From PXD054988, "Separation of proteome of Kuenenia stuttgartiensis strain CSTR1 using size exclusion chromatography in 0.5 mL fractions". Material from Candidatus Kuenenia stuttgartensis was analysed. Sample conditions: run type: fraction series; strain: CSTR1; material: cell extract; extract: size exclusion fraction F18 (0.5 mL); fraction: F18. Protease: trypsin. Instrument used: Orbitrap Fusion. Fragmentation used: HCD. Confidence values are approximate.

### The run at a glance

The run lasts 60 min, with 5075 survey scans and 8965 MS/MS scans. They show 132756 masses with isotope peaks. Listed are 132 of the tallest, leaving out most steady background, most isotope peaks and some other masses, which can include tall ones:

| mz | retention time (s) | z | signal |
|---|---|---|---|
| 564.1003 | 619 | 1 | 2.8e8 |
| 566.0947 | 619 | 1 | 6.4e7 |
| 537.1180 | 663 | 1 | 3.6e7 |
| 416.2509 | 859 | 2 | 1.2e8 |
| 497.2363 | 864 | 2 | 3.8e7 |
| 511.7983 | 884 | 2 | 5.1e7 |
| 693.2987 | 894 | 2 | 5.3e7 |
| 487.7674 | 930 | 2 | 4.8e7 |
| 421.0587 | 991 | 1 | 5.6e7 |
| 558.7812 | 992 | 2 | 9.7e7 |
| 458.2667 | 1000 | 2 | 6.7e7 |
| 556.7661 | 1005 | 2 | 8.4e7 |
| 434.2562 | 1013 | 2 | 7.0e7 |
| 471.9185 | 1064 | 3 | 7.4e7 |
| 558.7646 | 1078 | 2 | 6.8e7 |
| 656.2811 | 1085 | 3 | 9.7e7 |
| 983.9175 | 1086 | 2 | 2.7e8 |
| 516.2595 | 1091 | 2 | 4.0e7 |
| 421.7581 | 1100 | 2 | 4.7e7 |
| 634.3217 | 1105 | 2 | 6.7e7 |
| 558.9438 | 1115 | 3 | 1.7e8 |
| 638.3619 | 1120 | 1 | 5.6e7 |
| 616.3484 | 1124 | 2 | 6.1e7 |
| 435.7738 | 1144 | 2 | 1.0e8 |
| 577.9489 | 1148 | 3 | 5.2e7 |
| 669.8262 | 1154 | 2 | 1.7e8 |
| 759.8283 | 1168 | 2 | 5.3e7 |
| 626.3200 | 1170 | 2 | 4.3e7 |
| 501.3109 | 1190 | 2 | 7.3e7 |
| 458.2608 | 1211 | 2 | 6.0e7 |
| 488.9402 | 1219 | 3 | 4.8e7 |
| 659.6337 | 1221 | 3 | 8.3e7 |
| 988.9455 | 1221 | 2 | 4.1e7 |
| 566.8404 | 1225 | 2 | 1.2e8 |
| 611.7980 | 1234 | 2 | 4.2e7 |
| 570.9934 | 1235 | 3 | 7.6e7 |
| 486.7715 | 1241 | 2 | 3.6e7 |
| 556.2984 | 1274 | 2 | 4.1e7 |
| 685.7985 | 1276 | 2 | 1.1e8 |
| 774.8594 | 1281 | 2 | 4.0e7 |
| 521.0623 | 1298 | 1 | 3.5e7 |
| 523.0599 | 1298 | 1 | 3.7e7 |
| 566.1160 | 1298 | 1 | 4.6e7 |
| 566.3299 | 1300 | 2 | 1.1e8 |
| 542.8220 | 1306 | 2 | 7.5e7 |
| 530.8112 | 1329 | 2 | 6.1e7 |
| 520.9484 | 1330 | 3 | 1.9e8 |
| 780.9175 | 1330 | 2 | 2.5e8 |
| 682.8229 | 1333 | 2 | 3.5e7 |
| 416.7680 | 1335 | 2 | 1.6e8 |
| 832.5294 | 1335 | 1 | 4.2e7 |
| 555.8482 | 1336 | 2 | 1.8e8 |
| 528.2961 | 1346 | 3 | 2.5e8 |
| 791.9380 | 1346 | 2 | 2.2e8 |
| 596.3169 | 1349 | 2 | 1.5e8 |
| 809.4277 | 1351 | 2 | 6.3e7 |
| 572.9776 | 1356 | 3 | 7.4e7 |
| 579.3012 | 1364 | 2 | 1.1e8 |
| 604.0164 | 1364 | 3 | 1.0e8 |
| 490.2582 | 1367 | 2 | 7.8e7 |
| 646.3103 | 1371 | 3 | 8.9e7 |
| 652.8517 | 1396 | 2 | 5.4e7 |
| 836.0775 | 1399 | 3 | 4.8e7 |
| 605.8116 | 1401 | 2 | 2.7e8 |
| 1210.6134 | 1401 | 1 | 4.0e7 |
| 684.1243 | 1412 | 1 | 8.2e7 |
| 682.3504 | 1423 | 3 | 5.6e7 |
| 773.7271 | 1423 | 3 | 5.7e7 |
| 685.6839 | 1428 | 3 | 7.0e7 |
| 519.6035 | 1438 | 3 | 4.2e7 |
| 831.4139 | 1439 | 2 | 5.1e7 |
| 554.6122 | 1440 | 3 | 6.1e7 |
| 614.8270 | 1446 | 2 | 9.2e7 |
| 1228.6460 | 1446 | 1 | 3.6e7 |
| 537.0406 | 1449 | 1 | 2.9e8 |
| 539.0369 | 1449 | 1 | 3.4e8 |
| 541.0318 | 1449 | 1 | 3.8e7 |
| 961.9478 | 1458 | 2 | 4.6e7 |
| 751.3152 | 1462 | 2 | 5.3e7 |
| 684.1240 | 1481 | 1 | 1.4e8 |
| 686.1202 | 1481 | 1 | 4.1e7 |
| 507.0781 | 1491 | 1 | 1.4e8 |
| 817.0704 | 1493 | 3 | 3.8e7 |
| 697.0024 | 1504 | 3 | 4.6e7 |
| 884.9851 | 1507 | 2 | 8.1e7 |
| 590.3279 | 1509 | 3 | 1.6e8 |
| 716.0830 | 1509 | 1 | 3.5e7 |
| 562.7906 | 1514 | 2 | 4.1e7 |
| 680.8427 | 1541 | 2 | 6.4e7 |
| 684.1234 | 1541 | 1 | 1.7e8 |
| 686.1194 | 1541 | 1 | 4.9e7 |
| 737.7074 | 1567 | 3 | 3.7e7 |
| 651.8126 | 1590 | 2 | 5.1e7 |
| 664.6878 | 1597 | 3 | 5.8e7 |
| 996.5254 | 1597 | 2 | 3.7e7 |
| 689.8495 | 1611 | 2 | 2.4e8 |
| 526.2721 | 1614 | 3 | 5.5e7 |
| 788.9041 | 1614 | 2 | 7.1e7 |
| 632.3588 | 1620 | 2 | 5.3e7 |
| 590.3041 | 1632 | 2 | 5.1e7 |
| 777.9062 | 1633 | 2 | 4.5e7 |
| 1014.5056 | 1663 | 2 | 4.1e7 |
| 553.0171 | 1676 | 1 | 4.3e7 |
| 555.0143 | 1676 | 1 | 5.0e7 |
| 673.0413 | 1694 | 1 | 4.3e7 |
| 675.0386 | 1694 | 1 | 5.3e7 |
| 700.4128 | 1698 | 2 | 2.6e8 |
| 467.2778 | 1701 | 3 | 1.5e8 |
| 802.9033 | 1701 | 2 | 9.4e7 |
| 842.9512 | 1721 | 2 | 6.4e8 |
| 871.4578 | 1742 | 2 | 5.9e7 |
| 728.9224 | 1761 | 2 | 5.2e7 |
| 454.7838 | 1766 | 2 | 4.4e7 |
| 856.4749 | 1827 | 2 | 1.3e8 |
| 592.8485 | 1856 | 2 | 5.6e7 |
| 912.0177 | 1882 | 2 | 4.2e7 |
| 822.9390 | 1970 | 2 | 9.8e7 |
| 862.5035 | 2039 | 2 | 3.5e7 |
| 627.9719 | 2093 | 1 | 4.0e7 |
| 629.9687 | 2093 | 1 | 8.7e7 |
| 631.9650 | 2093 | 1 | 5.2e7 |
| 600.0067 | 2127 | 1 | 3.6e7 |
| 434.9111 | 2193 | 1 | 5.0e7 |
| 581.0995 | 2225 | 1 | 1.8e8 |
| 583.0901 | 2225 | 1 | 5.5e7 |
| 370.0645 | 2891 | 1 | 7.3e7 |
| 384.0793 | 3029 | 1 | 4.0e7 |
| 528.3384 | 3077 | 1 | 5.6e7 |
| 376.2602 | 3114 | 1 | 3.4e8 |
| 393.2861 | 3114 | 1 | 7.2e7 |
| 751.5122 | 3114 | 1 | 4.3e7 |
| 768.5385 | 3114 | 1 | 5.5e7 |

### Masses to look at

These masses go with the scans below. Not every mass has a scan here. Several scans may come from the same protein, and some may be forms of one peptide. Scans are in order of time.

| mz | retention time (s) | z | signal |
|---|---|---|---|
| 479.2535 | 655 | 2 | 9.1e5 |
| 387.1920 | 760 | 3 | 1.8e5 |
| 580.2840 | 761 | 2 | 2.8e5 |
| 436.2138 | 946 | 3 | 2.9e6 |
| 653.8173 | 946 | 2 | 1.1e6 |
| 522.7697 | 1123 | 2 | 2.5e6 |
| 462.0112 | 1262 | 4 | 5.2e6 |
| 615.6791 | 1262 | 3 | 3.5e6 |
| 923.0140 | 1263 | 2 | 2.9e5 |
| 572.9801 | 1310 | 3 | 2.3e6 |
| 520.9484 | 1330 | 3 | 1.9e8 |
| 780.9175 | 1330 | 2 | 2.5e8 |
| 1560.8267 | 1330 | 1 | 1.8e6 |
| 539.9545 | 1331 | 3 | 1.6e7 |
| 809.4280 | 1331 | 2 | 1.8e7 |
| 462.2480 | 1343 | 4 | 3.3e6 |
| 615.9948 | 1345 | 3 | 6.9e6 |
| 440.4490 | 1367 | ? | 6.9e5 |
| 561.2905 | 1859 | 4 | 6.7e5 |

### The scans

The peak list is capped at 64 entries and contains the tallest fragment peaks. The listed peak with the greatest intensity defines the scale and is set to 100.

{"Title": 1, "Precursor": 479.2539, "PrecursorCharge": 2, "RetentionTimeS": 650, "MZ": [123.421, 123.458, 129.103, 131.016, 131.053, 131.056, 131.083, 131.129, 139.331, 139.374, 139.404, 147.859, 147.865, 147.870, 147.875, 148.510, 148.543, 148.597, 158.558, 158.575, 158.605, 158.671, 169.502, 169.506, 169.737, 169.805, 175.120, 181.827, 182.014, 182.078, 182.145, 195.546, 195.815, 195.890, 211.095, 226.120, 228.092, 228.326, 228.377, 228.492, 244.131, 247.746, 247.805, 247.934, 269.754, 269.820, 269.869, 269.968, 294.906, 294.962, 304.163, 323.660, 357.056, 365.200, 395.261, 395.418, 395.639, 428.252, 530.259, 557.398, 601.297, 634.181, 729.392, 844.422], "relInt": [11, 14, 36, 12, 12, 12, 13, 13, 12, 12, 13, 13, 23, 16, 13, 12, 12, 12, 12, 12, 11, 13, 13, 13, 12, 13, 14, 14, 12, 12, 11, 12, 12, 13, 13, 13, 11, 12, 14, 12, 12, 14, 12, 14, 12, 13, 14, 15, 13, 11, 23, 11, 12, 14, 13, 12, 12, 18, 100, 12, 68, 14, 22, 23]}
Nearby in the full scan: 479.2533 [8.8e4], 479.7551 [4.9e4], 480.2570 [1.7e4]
Annotated peaks:
175.120	y1
304.163	y2
365.200	y6++
428.252	b4
530.259	y4
601.297	y5
729.392	y6
844.422	y7
Possible peptides: {"IDKAPEER": "near certain"}

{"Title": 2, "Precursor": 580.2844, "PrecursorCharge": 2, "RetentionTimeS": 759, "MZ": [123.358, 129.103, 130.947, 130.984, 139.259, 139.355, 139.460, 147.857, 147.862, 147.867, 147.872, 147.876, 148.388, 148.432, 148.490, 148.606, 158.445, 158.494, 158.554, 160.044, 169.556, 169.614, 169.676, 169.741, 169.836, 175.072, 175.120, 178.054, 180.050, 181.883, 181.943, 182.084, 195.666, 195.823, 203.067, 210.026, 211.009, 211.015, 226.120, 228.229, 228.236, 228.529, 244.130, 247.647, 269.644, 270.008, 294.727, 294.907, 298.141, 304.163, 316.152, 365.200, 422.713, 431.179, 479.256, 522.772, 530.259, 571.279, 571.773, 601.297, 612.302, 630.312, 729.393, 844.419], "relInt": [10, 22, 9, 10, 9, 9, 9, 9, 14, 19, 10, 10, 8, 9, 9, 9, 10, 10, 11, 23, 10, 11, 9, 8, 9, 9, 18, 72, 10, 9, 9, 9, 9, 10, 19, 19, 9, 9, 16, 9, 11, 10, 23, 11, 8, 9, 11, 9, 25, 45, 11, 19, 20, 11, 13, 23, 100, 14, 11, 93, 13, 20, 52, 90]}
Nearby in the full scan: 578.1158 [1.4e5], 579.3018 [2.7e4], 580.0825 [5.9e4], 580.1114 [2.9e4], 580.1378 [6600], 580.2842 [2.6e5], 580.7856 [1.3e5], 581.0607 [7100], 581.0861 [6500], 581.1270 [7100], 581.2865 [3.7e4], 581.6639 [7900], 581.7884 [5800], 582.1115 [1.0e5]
Compared with scan 1, this peptide measures about 202.06 Da heavier. Shared peaks include scan 1's y1, y2, y4, y5, y6, y6++ and y7. Moved by the same mass: scan 1's b4 to 630.312 (b6 here).
Annotated peaks:
175.072	a2
175.120	y1
203.067	b2
244.130	int(DK)
298.141	b3-H2O
304.163	y2
316.152	b3
365.200	y6++
422.713	y7++
431.179	b4
479.256	y8++
522.772	y9++
530.259	y4
571.279	parent-H2O++
571.773	parent-NH3++
601.297	y5
612.302	b6-H2O
630.312	b6
729.393	y6
844.419	y7
Possible peptides: {"DSIDKAPEER": "near certain"}

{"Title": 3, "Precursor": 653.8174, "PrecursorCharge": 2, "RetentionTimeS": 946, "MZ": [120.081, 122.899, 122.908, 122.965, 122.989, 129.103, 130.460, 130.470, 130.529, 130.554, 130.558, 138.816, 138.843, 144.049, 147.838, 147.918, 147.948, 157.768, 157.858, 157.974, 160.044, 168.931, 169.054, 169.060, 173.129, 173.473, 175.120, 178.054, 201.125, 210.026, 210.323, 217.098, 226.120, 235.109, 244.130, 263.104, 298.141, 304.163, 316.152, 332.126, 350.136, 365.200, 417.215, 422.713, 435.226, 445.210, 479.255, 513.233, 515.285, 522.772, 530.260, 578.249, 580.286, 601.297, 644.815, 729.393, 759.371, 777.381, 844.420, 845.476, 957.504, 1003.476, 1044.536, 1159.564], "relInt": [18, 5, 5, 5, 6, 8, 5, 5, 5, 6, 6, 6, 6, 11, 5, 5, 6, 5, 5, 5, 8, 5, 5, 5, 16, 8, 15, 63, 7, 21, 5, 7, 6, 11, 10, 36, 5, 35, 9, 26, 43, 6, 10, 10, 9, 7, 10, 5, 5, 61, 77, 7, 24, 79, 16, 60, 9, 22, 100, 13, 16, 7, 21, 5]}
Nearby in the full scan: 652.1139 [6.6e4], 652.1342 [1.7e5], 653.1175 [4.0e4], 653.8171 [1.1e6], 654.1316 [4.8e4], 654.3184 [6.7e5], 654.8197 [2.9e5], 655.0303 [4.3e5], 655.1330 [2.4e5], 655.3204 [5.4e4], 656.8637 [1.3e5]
Compared with scan 2, the neutral mass is about 147.07 Da heavier. Shared peaks include that scan's y4, y5, y6, y6++, y7, y7++, y8++ and y9++. Shifted by that mass: that scan's b2 to 350.136 (b3 here), b4 to 578.249 (b5 here), b6 to 777.381 (b7 here).
Annotated peaks:
120.081	imm. F
173.129	int(SI-CO)
175.120	y1
201.125	int(SI)
235.109	a2
244.130	int(DK)
263.104	b2
298.141	int(APE)
304.163	y2
316.152	int(DSI)
332.126	b3-H2O
350.136	b3
365.200	y6++
422.713	y7++
445.210	b4-H2O
479.255	y8++
513.233	y4-NH3
522.772	y9++
530.260	y4
578.249	b5
580.286	y10++
601.297	y5
644.815	parent-H2O++
729.393	y6
759.371	b7-H2O
777.381	b7
844.420	y7
957.504	y8
1003.476	b9
1044.536	y9
1159.564	y10
Possible peptides: {"FDSIDKAPEER": "near certain"}

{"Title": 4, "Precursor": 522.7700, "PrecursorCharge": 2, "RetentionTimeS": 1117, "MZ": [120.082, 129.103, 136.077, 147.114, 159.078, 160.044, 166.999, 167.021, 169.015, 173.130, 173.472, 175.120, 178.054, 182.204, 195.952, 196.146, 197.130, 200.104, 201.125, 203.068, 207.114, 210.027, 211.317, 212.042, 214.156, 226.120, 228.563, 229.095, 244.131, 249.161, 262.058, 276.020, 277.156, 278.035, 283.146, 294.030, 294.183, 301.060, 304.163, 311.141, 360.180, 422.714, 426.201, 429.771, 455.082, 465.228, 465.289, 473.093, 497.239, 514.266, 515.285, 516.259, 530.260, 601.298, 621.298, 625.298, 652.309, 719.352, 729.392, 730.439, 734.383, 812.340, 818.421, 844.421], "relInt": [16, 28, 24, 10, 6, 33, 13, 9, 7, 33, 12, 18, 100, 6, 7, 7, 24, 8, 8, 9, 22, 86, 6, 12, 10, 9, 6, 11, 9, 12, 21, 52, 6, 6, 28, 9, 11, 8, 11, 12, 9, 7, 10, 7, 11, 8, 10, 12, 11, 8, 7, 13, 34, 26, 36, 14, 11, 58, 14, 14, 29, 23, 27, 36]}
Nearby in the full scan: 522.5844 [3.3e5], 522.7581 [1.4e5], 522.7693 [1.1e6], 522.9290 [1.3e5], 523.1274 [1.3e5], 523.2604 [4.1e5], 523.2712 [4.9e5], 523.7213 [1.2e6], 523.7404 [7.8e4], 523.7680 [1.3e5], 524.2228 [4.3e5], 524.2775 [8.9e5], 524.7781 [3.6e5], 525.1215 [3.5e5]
Against scan 1, the neutral mass is about 87.03 Da heavier. Recurring here: scan 1's y1, y2, y4, y5, y6 and y7. Shifted by that mass: scan 1's b4 to 515.285 (b5 here).
Annotated peaks:
173.130	a2
175.120	y1
201.125	b2
304.163	y2
422.714	y7++
515.285	b5
530.260	y4
601.298	y5
729.392	y6
844.421	y7
Possible peptides: {"SIDKAPEER": "near certain"}

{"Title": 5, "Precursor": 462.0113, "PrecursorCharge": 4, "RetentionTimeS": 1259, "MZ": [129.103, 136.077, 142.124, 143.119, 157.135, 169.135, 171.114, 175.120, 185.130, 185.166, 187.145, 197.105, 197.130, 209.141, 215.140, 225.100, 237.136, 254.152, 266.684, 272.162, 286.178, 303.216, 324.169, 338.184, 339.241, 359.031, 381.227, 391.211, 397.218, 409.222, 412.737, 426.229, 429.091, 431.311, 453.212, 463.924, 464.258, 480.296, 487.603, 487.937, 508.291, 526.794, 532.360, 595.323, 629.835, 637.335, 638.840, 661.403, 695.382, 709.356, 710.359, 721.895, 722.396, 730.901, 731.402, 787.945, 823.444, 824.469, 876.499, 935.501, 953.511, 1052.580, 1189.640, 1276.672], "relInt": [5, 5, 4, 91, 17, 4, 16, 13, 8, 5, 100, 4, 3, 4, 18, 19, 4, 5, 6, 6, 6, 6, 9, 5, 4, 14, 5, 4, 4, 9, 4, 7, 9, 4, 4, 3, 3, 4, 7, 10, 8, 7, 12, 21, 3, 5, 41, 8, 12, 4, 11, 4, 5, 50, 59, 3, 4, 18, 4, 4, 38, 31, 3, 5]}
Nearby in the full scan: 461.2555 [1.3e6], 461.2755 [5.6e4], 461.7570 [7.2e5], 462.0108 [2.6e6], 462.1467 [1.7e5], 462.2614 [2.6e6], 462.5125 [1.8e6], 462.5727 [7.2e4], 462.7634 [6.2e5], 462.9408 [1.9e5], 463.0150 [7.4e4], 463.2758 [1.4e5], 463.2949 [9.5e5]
Annotated peaks:
136.077	imm. Y
143.119	a2
157.135	int(IA-CO)
171.114	b2
175.120	y1
185.130	int(IA)
187.145	int(IT-CO)
197.105	int(SH-CO)
197.130	int(IT-H2O)
209.141	int(HV-CO)
215.140	int(IT)
225.100	int(SH)
237.136	int(HV)
254.152	b3-H2O
266.684	y4++
272.162	b3
286.178	int(TIA)
303.216	y2
324.169	int(SHV)
338.184	int(ISH)
397.218	y9+++
409.222	int(AISH)
412.737	y6++
426.229	y10+++
431.311	y3
453.212	int(SHVE)
463.924	y11+++
464.258	y11+++ isotope
487.603	y12+++
487.937	y12+++ isotope
526.794	y8++
532.360	y4
595.323	y9++
629.835	y10-H2O++
638.840	y10++
661.403	y5
695.382	y11++
721.895	y12-H2O++
722.396	y12-H2O++ isotope
730.901	y12++
731.402	y12++ isotope
824.469	y6
935.501	y7-H2O
953.511	y7
1052.580	y8
1189.640	y9
1276.672	y10
Possible peptides: {"GITIAISHVEYETKKR": "near certain"}

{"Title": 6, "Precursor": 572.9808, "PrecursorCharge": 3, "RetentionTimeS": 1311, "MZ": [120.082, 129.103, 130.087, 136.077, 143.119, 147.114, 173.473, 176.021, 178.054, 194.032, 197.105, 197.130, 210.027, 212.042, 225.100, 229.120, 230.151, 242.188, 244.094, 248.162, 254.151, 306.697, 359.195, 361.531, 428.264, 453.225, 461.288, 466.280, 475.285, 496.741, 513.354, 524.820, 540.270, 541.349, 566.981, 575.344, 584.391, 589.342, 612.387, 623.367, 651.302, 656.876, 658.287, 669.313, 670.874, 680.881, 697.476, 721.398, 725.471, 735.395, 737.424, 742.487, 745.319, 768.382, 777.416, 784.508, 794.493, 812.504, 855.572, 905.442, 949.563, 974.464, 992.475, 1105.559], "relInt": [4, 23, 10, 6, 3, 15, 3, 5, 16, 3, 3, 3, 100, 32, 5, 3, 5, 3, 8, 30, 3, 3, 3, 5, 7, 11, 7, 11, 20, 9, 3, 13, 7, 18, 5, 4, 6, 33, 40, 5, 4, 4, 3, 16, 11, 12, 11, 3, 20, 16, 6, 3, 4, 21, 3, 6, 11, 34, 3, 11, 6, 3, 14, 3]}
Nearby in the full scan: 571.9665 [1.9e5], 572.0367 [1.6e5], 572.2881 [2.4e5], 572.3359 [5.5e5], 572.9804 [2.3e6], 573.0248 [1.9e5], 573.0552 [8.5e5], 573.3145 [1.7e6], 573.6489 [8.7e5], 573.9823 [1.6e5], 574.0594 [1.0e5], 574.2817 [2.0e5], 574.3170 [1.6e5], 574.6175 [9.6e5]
Annotated peaks:
129.103	y1-H2O
130.087	y1-NH3
136.077	imm. Y
147.114	y1
197.105	b2-NH3
225.100	int(SH)
229.120	int(VE)
230.151	y2-H2O
248.162	y2
306.697	b6++
359.195	y3-H2O
428.264	b4
453.225	y7++
466.280	b9-H2O++
475.285	b9++
496.741	y8++
513.354	a5
524.820	b10++
540.270	y4
541.349	b5
566.981	parent-H2O+++
584.391	a6
589.342	b11++
612.387	b6
651.302	y5-H2O
669.313	y5
670.874	b12++
697.476	a7
725.471	b7
735.395	b13++
768.382	y6
784.508	a8
794.493	b8-H2O
812.504	b8
905.442	y7
949.563	b9
974.464	y8-H2O
992.475	y8
1105.559	y9
Possible peptides: {"RGITIAISHVEYETK": "near certain"}

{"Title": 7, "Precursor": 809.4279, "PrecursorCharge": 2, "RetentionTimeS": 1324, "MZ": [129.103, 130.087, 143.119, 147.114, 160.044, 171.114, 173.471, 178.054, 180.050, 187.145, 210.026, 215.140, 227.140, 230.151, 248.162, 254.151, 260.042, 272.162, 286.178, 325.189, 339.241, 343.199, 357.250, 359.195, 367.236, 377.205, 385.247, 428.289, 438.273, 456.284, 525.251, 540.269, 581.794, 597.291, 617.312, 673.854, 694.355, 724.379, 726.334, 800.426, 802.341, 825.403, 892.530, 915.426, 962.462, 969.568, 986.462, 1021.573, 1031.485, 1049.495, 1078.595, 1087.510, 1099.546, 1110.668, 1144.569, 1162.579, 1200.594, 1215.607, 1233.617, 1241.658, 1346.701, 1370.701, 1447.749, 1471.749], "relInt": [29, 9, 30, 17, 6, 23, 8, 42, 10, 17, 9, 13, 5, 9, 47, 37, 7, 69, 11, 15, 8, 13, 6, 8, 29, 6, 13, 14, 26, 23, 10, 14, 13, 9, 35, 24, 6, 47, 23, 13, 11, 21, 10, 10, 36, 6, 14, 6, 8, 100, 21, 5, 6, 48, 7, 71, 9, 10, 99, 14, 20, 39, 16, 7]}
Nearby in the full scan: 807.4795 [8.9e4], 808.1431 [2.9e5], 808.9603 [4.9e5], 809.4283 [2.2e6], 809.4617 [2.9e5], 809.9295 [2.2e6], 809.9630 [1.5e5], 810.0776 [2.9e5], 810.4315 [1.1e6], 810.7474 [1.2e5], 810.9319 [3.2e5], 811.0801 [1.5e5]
Relative to scan 6, this peptide measures about 99.08 Da lighter. Shared peaks include that scan's y1, y2 and y4.
Annotated peaks:
129.103	y1-H2O
130.087	y1-NH3
143.119	a2
147.114	y1
171.114	b2
187.145	int(IT-CO)
215.140	int(IT)
230.151	y2-H2O
248.162	y2
254.151	b3-H2O
272.162	b3
286.178	int(TIA)
357.250	a4
359.195	y3-H2O
367.236	b4-H2O
377.205	y3
385.247	b4
428.289	a5
438.273	b5-H2O
456.284	b5
525.251	y8++
540.269	y4
581.794	y9++
617.312	y10++
673.854	y11++
724.379	y12++
726.334	y5
800.426	parent-H2O++
825.403	y6
892.530	b9
962.462	y7
1031.485	y8-H2O
1049.495	y8
1078.595	b10
1144.569	y9-H2O
1162.579	y9
1215.607	y10-H2O
1233.617	y10
1241.658	b11
1346.701	y11
1370.701	b12
1447.749	y12
1471.749	b13
Possible peptides: {"GITIAISHVE(cam)YETK": "likely"}

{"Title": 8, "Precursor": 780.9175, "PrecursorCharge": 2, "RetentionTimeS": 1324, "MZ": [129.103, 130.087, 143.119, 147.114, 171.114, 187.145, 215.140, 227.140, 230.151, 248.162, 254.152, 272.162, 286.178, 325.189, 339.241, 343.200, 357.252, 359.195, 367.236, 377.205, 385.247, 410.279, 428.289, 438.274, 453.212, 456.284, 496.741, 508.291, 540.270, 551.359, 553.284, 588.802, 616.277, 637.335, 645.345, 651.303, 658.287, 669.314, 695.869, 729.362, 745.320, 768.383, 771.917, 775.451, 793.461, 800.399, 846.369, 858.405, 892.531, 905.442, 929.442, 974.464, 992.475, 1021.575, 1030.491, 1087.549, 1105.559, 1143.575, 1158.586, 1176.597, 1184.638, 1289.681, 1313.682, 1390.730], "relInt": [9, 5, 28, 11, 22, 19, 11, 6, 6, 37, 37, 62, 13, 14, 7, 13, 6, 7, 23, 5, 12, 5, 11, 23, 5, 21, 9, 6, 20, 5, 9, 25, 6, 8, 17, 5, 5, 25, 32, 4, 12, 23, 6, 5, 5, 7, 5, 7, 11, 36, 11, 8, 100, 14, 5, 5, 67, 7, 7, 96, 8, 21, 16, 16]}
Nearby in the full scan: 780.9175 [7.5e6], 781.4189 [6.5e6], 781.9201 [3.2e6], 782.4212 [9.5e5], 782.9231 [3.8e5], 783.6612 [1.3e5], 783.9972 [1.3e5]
Against scan 6, this peptide measures about 156.10 Da lighter. Shared peaks include that scan's y2, y4, y5, y6, y7, y8, y8++ and y9. Moved by the same mass: that scan's b4 to 272.162 (b3 here), b5 to 385.247 (b4 here), b6 to 456.284 (b5 here), b9 to 793.461 (b8 here).
Annotated peaks:
129.103	y1-H2O
130.087	y1-NH3
143.119	a2
147.114	y1
171.114	b2
187.145	int(IT-CO)
215.140	int(IT)
230.151	y2-H2O
248.162	y2
254.152	b3-H2O
272.162	b3
286.178	int(TIA)
357.252	a4
359.195	y3-H2O
367.236	b4-H2O
377.205	y3
385.247	b4
428.289	a5
438.274	b5-H2O
453.212	int(SHVE)
456.284	b5
496.741	y8++
540.270	y4
551.359	b6-H2O
553.284	y9++
588.802	y10++
645.345	y11++
651.303	y5-H2O
669.314	y5
695.869	y12++
768.383	y6
771.917	parent-H2O++
775.451	b8-H2O
793.461	b8
892.531	b9
905.442	y7
974.464	y8-H2O
992.475	y8
1021.575	b10
1087.549	y9-H2O
1105.559	y9
1158.586	y10-H2O
1176.597	y10
1184.638	b11
1289.681	y11
1313.682	b12
1390.730	y12
Possible peptides: {"GITIAISHVEYETK": "near certain"}

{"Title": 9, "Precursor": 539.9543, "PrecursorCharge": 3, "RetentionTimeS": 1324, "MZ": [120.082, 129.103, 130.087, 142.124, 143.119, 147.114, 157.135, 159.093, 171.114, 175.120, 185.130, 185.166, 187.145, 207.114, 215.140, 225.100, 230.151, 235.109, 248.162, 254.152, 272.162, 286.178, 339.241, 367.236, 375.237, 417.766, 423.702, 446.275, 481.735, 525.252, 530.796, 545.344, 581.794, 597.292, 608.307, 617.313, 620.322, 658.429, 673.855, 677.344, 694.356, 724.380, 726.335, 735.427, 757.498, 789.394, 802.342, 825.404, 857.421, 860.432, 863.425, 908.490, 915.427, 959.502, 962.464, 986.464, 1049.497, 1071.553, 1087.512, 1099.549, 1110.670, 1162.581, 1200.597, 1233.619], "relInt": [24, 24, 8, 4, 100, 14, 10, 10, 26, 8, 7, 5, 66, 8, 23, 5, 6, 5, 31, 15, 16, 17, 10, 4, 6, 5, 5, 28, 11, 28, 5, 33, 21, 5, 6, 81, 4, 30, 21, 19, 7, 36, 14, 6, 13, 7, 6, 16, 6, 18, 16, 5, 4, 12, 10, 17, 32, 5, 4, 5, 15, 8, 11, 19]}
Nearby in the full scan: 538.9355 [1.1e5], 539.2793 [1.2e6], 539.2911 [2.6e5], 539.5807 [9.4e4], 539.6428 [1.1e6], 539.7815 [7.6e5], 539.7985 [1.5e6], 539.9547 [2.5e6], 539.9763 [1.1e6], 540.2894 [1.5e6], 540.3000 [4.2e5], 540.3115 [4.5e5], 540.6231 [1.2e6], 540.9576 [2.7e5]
Against scan 8, this peptide measures about 57.02 Da heavier. Recurring here: scan 8's b2, b3, y1 and y2. Moved by the same mass: scan 8's y4 to 597.292, y5 to 726.335, y6 to 825.404, y7 to 962.464, y8 to 1049.497.
Annotated peaks:
129.103	y1-H2O
130.087	y1-NH3
143.119	a2
147.114	y1
157.135	int(IA-CO)
171.114	b2
185.130	int(IA)
187.145	int(IT-CO)
215.140	int(IT)
225.100	int(SH)
230.151	y2-H2O
248.162	y2
254.152	b3-H2O
272.162	b3
286.178	int(TIA)
367.236	b4-H2O
481.735	y7++
525.252	y8++
581.794	y9++
597.292	y4
608.307	y10-H2O++
617.313	y10++
673.855	y11++
724.380	y12++
726.335	y5
825.404	y6
962.464	y7
1049.497	y8
1162.581	y9
1233.619	y10
Possible peptides: {"GITIAISHVEYE(cam)TK": "likely"}

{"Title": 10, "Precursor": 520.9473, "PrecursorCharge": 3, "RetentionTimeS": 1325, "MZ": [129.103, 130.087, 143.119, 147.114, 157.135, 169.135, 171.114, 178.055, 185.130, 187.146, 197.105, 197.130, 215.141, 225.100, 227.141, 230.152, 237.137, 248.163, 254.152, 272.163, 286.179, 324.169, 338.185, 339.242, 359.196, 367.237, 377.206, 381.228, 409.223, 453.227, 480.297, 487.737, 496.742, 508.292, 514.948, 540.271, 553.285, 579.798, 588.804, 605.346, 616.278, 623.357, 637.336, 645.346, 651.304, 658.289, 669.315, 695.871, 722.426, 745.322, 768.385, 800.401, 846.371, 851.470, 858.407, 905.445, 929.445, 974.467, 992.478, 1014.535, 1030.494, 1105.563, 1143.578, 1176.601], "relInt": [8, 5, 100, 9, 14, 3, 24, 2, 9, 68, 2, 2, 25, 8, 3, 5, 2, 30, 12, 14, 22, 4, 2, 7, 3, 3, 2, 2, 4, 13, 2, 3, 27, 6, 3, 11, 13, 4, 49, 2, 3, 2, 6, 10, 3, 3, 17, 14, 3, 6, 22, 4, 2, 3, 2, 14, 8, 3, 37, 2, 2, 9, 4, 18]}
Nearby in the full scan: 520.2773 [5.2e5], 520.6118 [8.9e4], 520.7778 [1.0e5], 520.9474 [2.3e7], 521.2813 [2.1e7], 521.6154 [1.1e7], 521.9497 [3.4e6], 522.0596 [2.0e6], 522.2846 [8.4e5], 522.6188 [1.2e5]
The same neutral mass as scan 8, at another charge and at about the same time. Shared peaks include that scan's y8, y8++, y9, y9++, y10, y10++, y11++ and y12++.
Annotated peaks:
129.103	y1-H2O
130.087	y1-NH3
143.119	a2
147.114	y1
157.135	int(IA-CO)
171.114	b2
185.130	int(IA)
187.146	int(IT-CO)
197.105	int(SH-CO)
197.130	int(IT-H2O)
215.141	int(IT)
225.100	int(SH)
230.152	y2-H2O
237.137	int(HV)
248.163	y2
254.152	b3-H2O
272.163	b3
286.179	int(TIA)
324.169	int(SHV)
338.185	int(ISH)
359.196	y3-H2O
367.237	b4-H2O
377.206	y3
409.223	int(AISH)
453.227	y7++
487.737	y8-H2O++
496.742	y8++
514.948	parent-H2O+++
540.271	y4
553.285	y9++
579.798	y10-H2O++
588.804	y10++
645.346	y11++
651.304	y5-H2O
669.315	y5
695.871	y12++
768.385	y6
905.445	y7
974.467	y8-H2O
992.478	y8
1105.563	y9
1176.601	y10
Possible peptides: {"GITIAISHVEYETK": "near certain"}

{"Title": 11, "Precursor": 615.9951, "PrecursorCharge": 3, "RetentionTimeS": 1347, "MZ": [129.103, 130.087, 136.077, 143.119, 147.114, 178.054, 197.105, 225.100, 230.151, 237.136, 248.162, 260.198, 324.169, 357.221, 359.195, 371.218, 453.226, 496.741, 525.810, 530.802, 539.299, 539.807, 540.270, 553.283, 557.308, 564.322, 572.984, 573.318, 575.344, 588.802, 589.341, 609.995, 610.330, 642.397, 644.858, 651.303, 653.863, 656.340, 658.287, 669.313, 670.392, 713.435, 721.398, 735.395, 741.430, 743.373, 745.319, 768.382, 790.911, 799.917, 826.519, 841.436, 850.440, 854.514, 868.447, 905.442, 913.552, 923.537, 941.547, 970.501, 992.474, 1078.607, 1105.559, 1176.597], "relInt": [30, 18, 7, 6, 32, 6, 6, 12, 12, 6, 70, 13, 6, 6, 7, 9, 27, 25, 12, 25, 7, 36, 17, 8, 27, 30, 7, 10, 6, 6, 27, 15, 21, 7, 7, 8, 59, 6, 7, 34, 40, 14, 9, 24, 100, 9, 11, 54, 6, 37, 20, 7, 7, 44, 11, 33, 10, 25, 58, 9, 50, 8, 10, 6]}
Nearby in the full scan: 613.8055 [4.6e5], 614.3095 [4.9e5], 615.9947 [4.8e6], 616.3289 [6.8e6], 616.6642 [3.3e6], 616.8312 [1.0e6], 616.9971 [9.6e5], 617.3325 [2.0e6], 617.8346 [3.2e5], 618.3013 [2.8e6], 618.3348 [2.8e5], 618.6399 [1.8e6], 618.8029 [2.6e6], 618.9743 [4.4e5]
Compared with scan 6, the neutral mass is about 129.04 Da heavier. Shared peaks include that scan's y4, y5, y6, y7, y7++, y8, y8++ and y9. Moved by the same mass, divided by the ion's charge: that scan's b4 to 557.308 (b5 here), b5 to 670.392 (b6 here), b6 to 741.430 (b7 here), b6++ to 371.218 (b7++ here), b7 to 854.514 (b8 here).
Annotated peaks:
129.103	y1-H2O
130.087	y1-NH3
136.077	imm. Y
147.114	y1
197.105	int(SH-CO)
225.100	int(SH)
230.151	y2-H2O
237.136	int(HV)
248.162	y2
324.169	int(SHV)
359.195	y3-H2O
371.218	b7++
453.226	y7++
496.741	y8++
530.802	b10-H2O++
539.299	b5-H2O
539.807	b10++
540.270	y4
553.283	y9++
557.308	b5
572.984	y15+++
573.318	y15+++ isotope
588.802	y10++
589.341	b11++
609.995	parent-H2O+++
610.330	parent-H2O+++ isotope
642.397	a6
644.858	b12-H2O++
651.303	y5-H2O
653.863	b12++
669.313	y5
670.392	b6
713.435	a7
735.395	b13++
741.430	b7
768.382	y6
790.911	b14-H2O++
799.917	b14++
826.519	a8
841.436	b15-H2O++
850.440	b15++
854.514	b8
905.442	y7
913.552	a9
923.537	b9-H2O
941.547	b9
992.474	y8
1078.607	b10
1105.559	y9
1176.597	y10
Possible peptides: {"ERGITIAISHVEYETK": "near certain"}

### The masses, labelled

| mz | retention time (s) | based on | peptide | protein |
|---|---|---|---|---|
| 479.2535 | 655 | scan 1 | IDKAPEER | tufA |
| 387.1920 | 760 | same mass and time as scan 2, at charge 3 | DSIDKAPEER | tufA |
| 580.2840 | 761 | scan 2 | DSIDKAPEER | tufA |
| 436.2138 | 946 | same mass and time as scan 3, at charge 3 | FDSIDKAPEER | tufA |
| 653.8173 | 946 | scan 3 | FDSIDKAPEER | tufA |
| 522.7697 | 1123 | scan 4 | SIDKAPEER | tufA |
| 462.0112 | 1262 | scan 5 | GITIAISHVEYETKKR | tufA |
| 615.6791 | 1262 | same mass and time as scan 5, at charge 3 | GITIAISHVEYETKKR | tufA |
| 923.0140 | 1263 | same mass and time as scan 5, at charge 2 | GITIAISHVEYETKKR | tufA |
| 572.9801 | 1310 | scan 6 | RGITIAISHVEYETK | tufA |
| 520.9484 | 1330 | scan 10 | GITIAISHVEYETK | tufA |
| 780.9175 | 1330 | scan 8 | GITIAISHVEYETK | tufA |
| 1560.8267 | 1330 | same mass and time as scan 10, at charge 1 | GITIAISHVEYETK | tufA |
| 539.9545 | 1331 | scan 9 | GITIAISHVEYE(cam)TK (uncertain) | tufA, if the peptide is right |
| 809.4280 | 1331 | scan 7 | GITIAISHVE(cam)YETK (uncertain) | tufA, if the peptide is right |
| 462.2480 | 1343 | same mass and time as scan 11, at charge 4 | ERGITIAISHVEYETK | tufA |
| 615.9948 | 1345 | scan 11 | ERGITIAISHVEYETK | tufA |
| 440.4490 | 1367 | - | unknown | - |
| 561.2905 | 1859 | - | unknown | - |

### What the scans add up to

- Scans 1, 2, 3, 4, 5, 6, 8, 10 and 11: 8 peptides of Elongation factor Tu (tufA, Q1Q123, Kuenenia stuttgartiensis). These scans cover residues 47-75 of its 400 residues. Scans 7 and 9 may belong here too.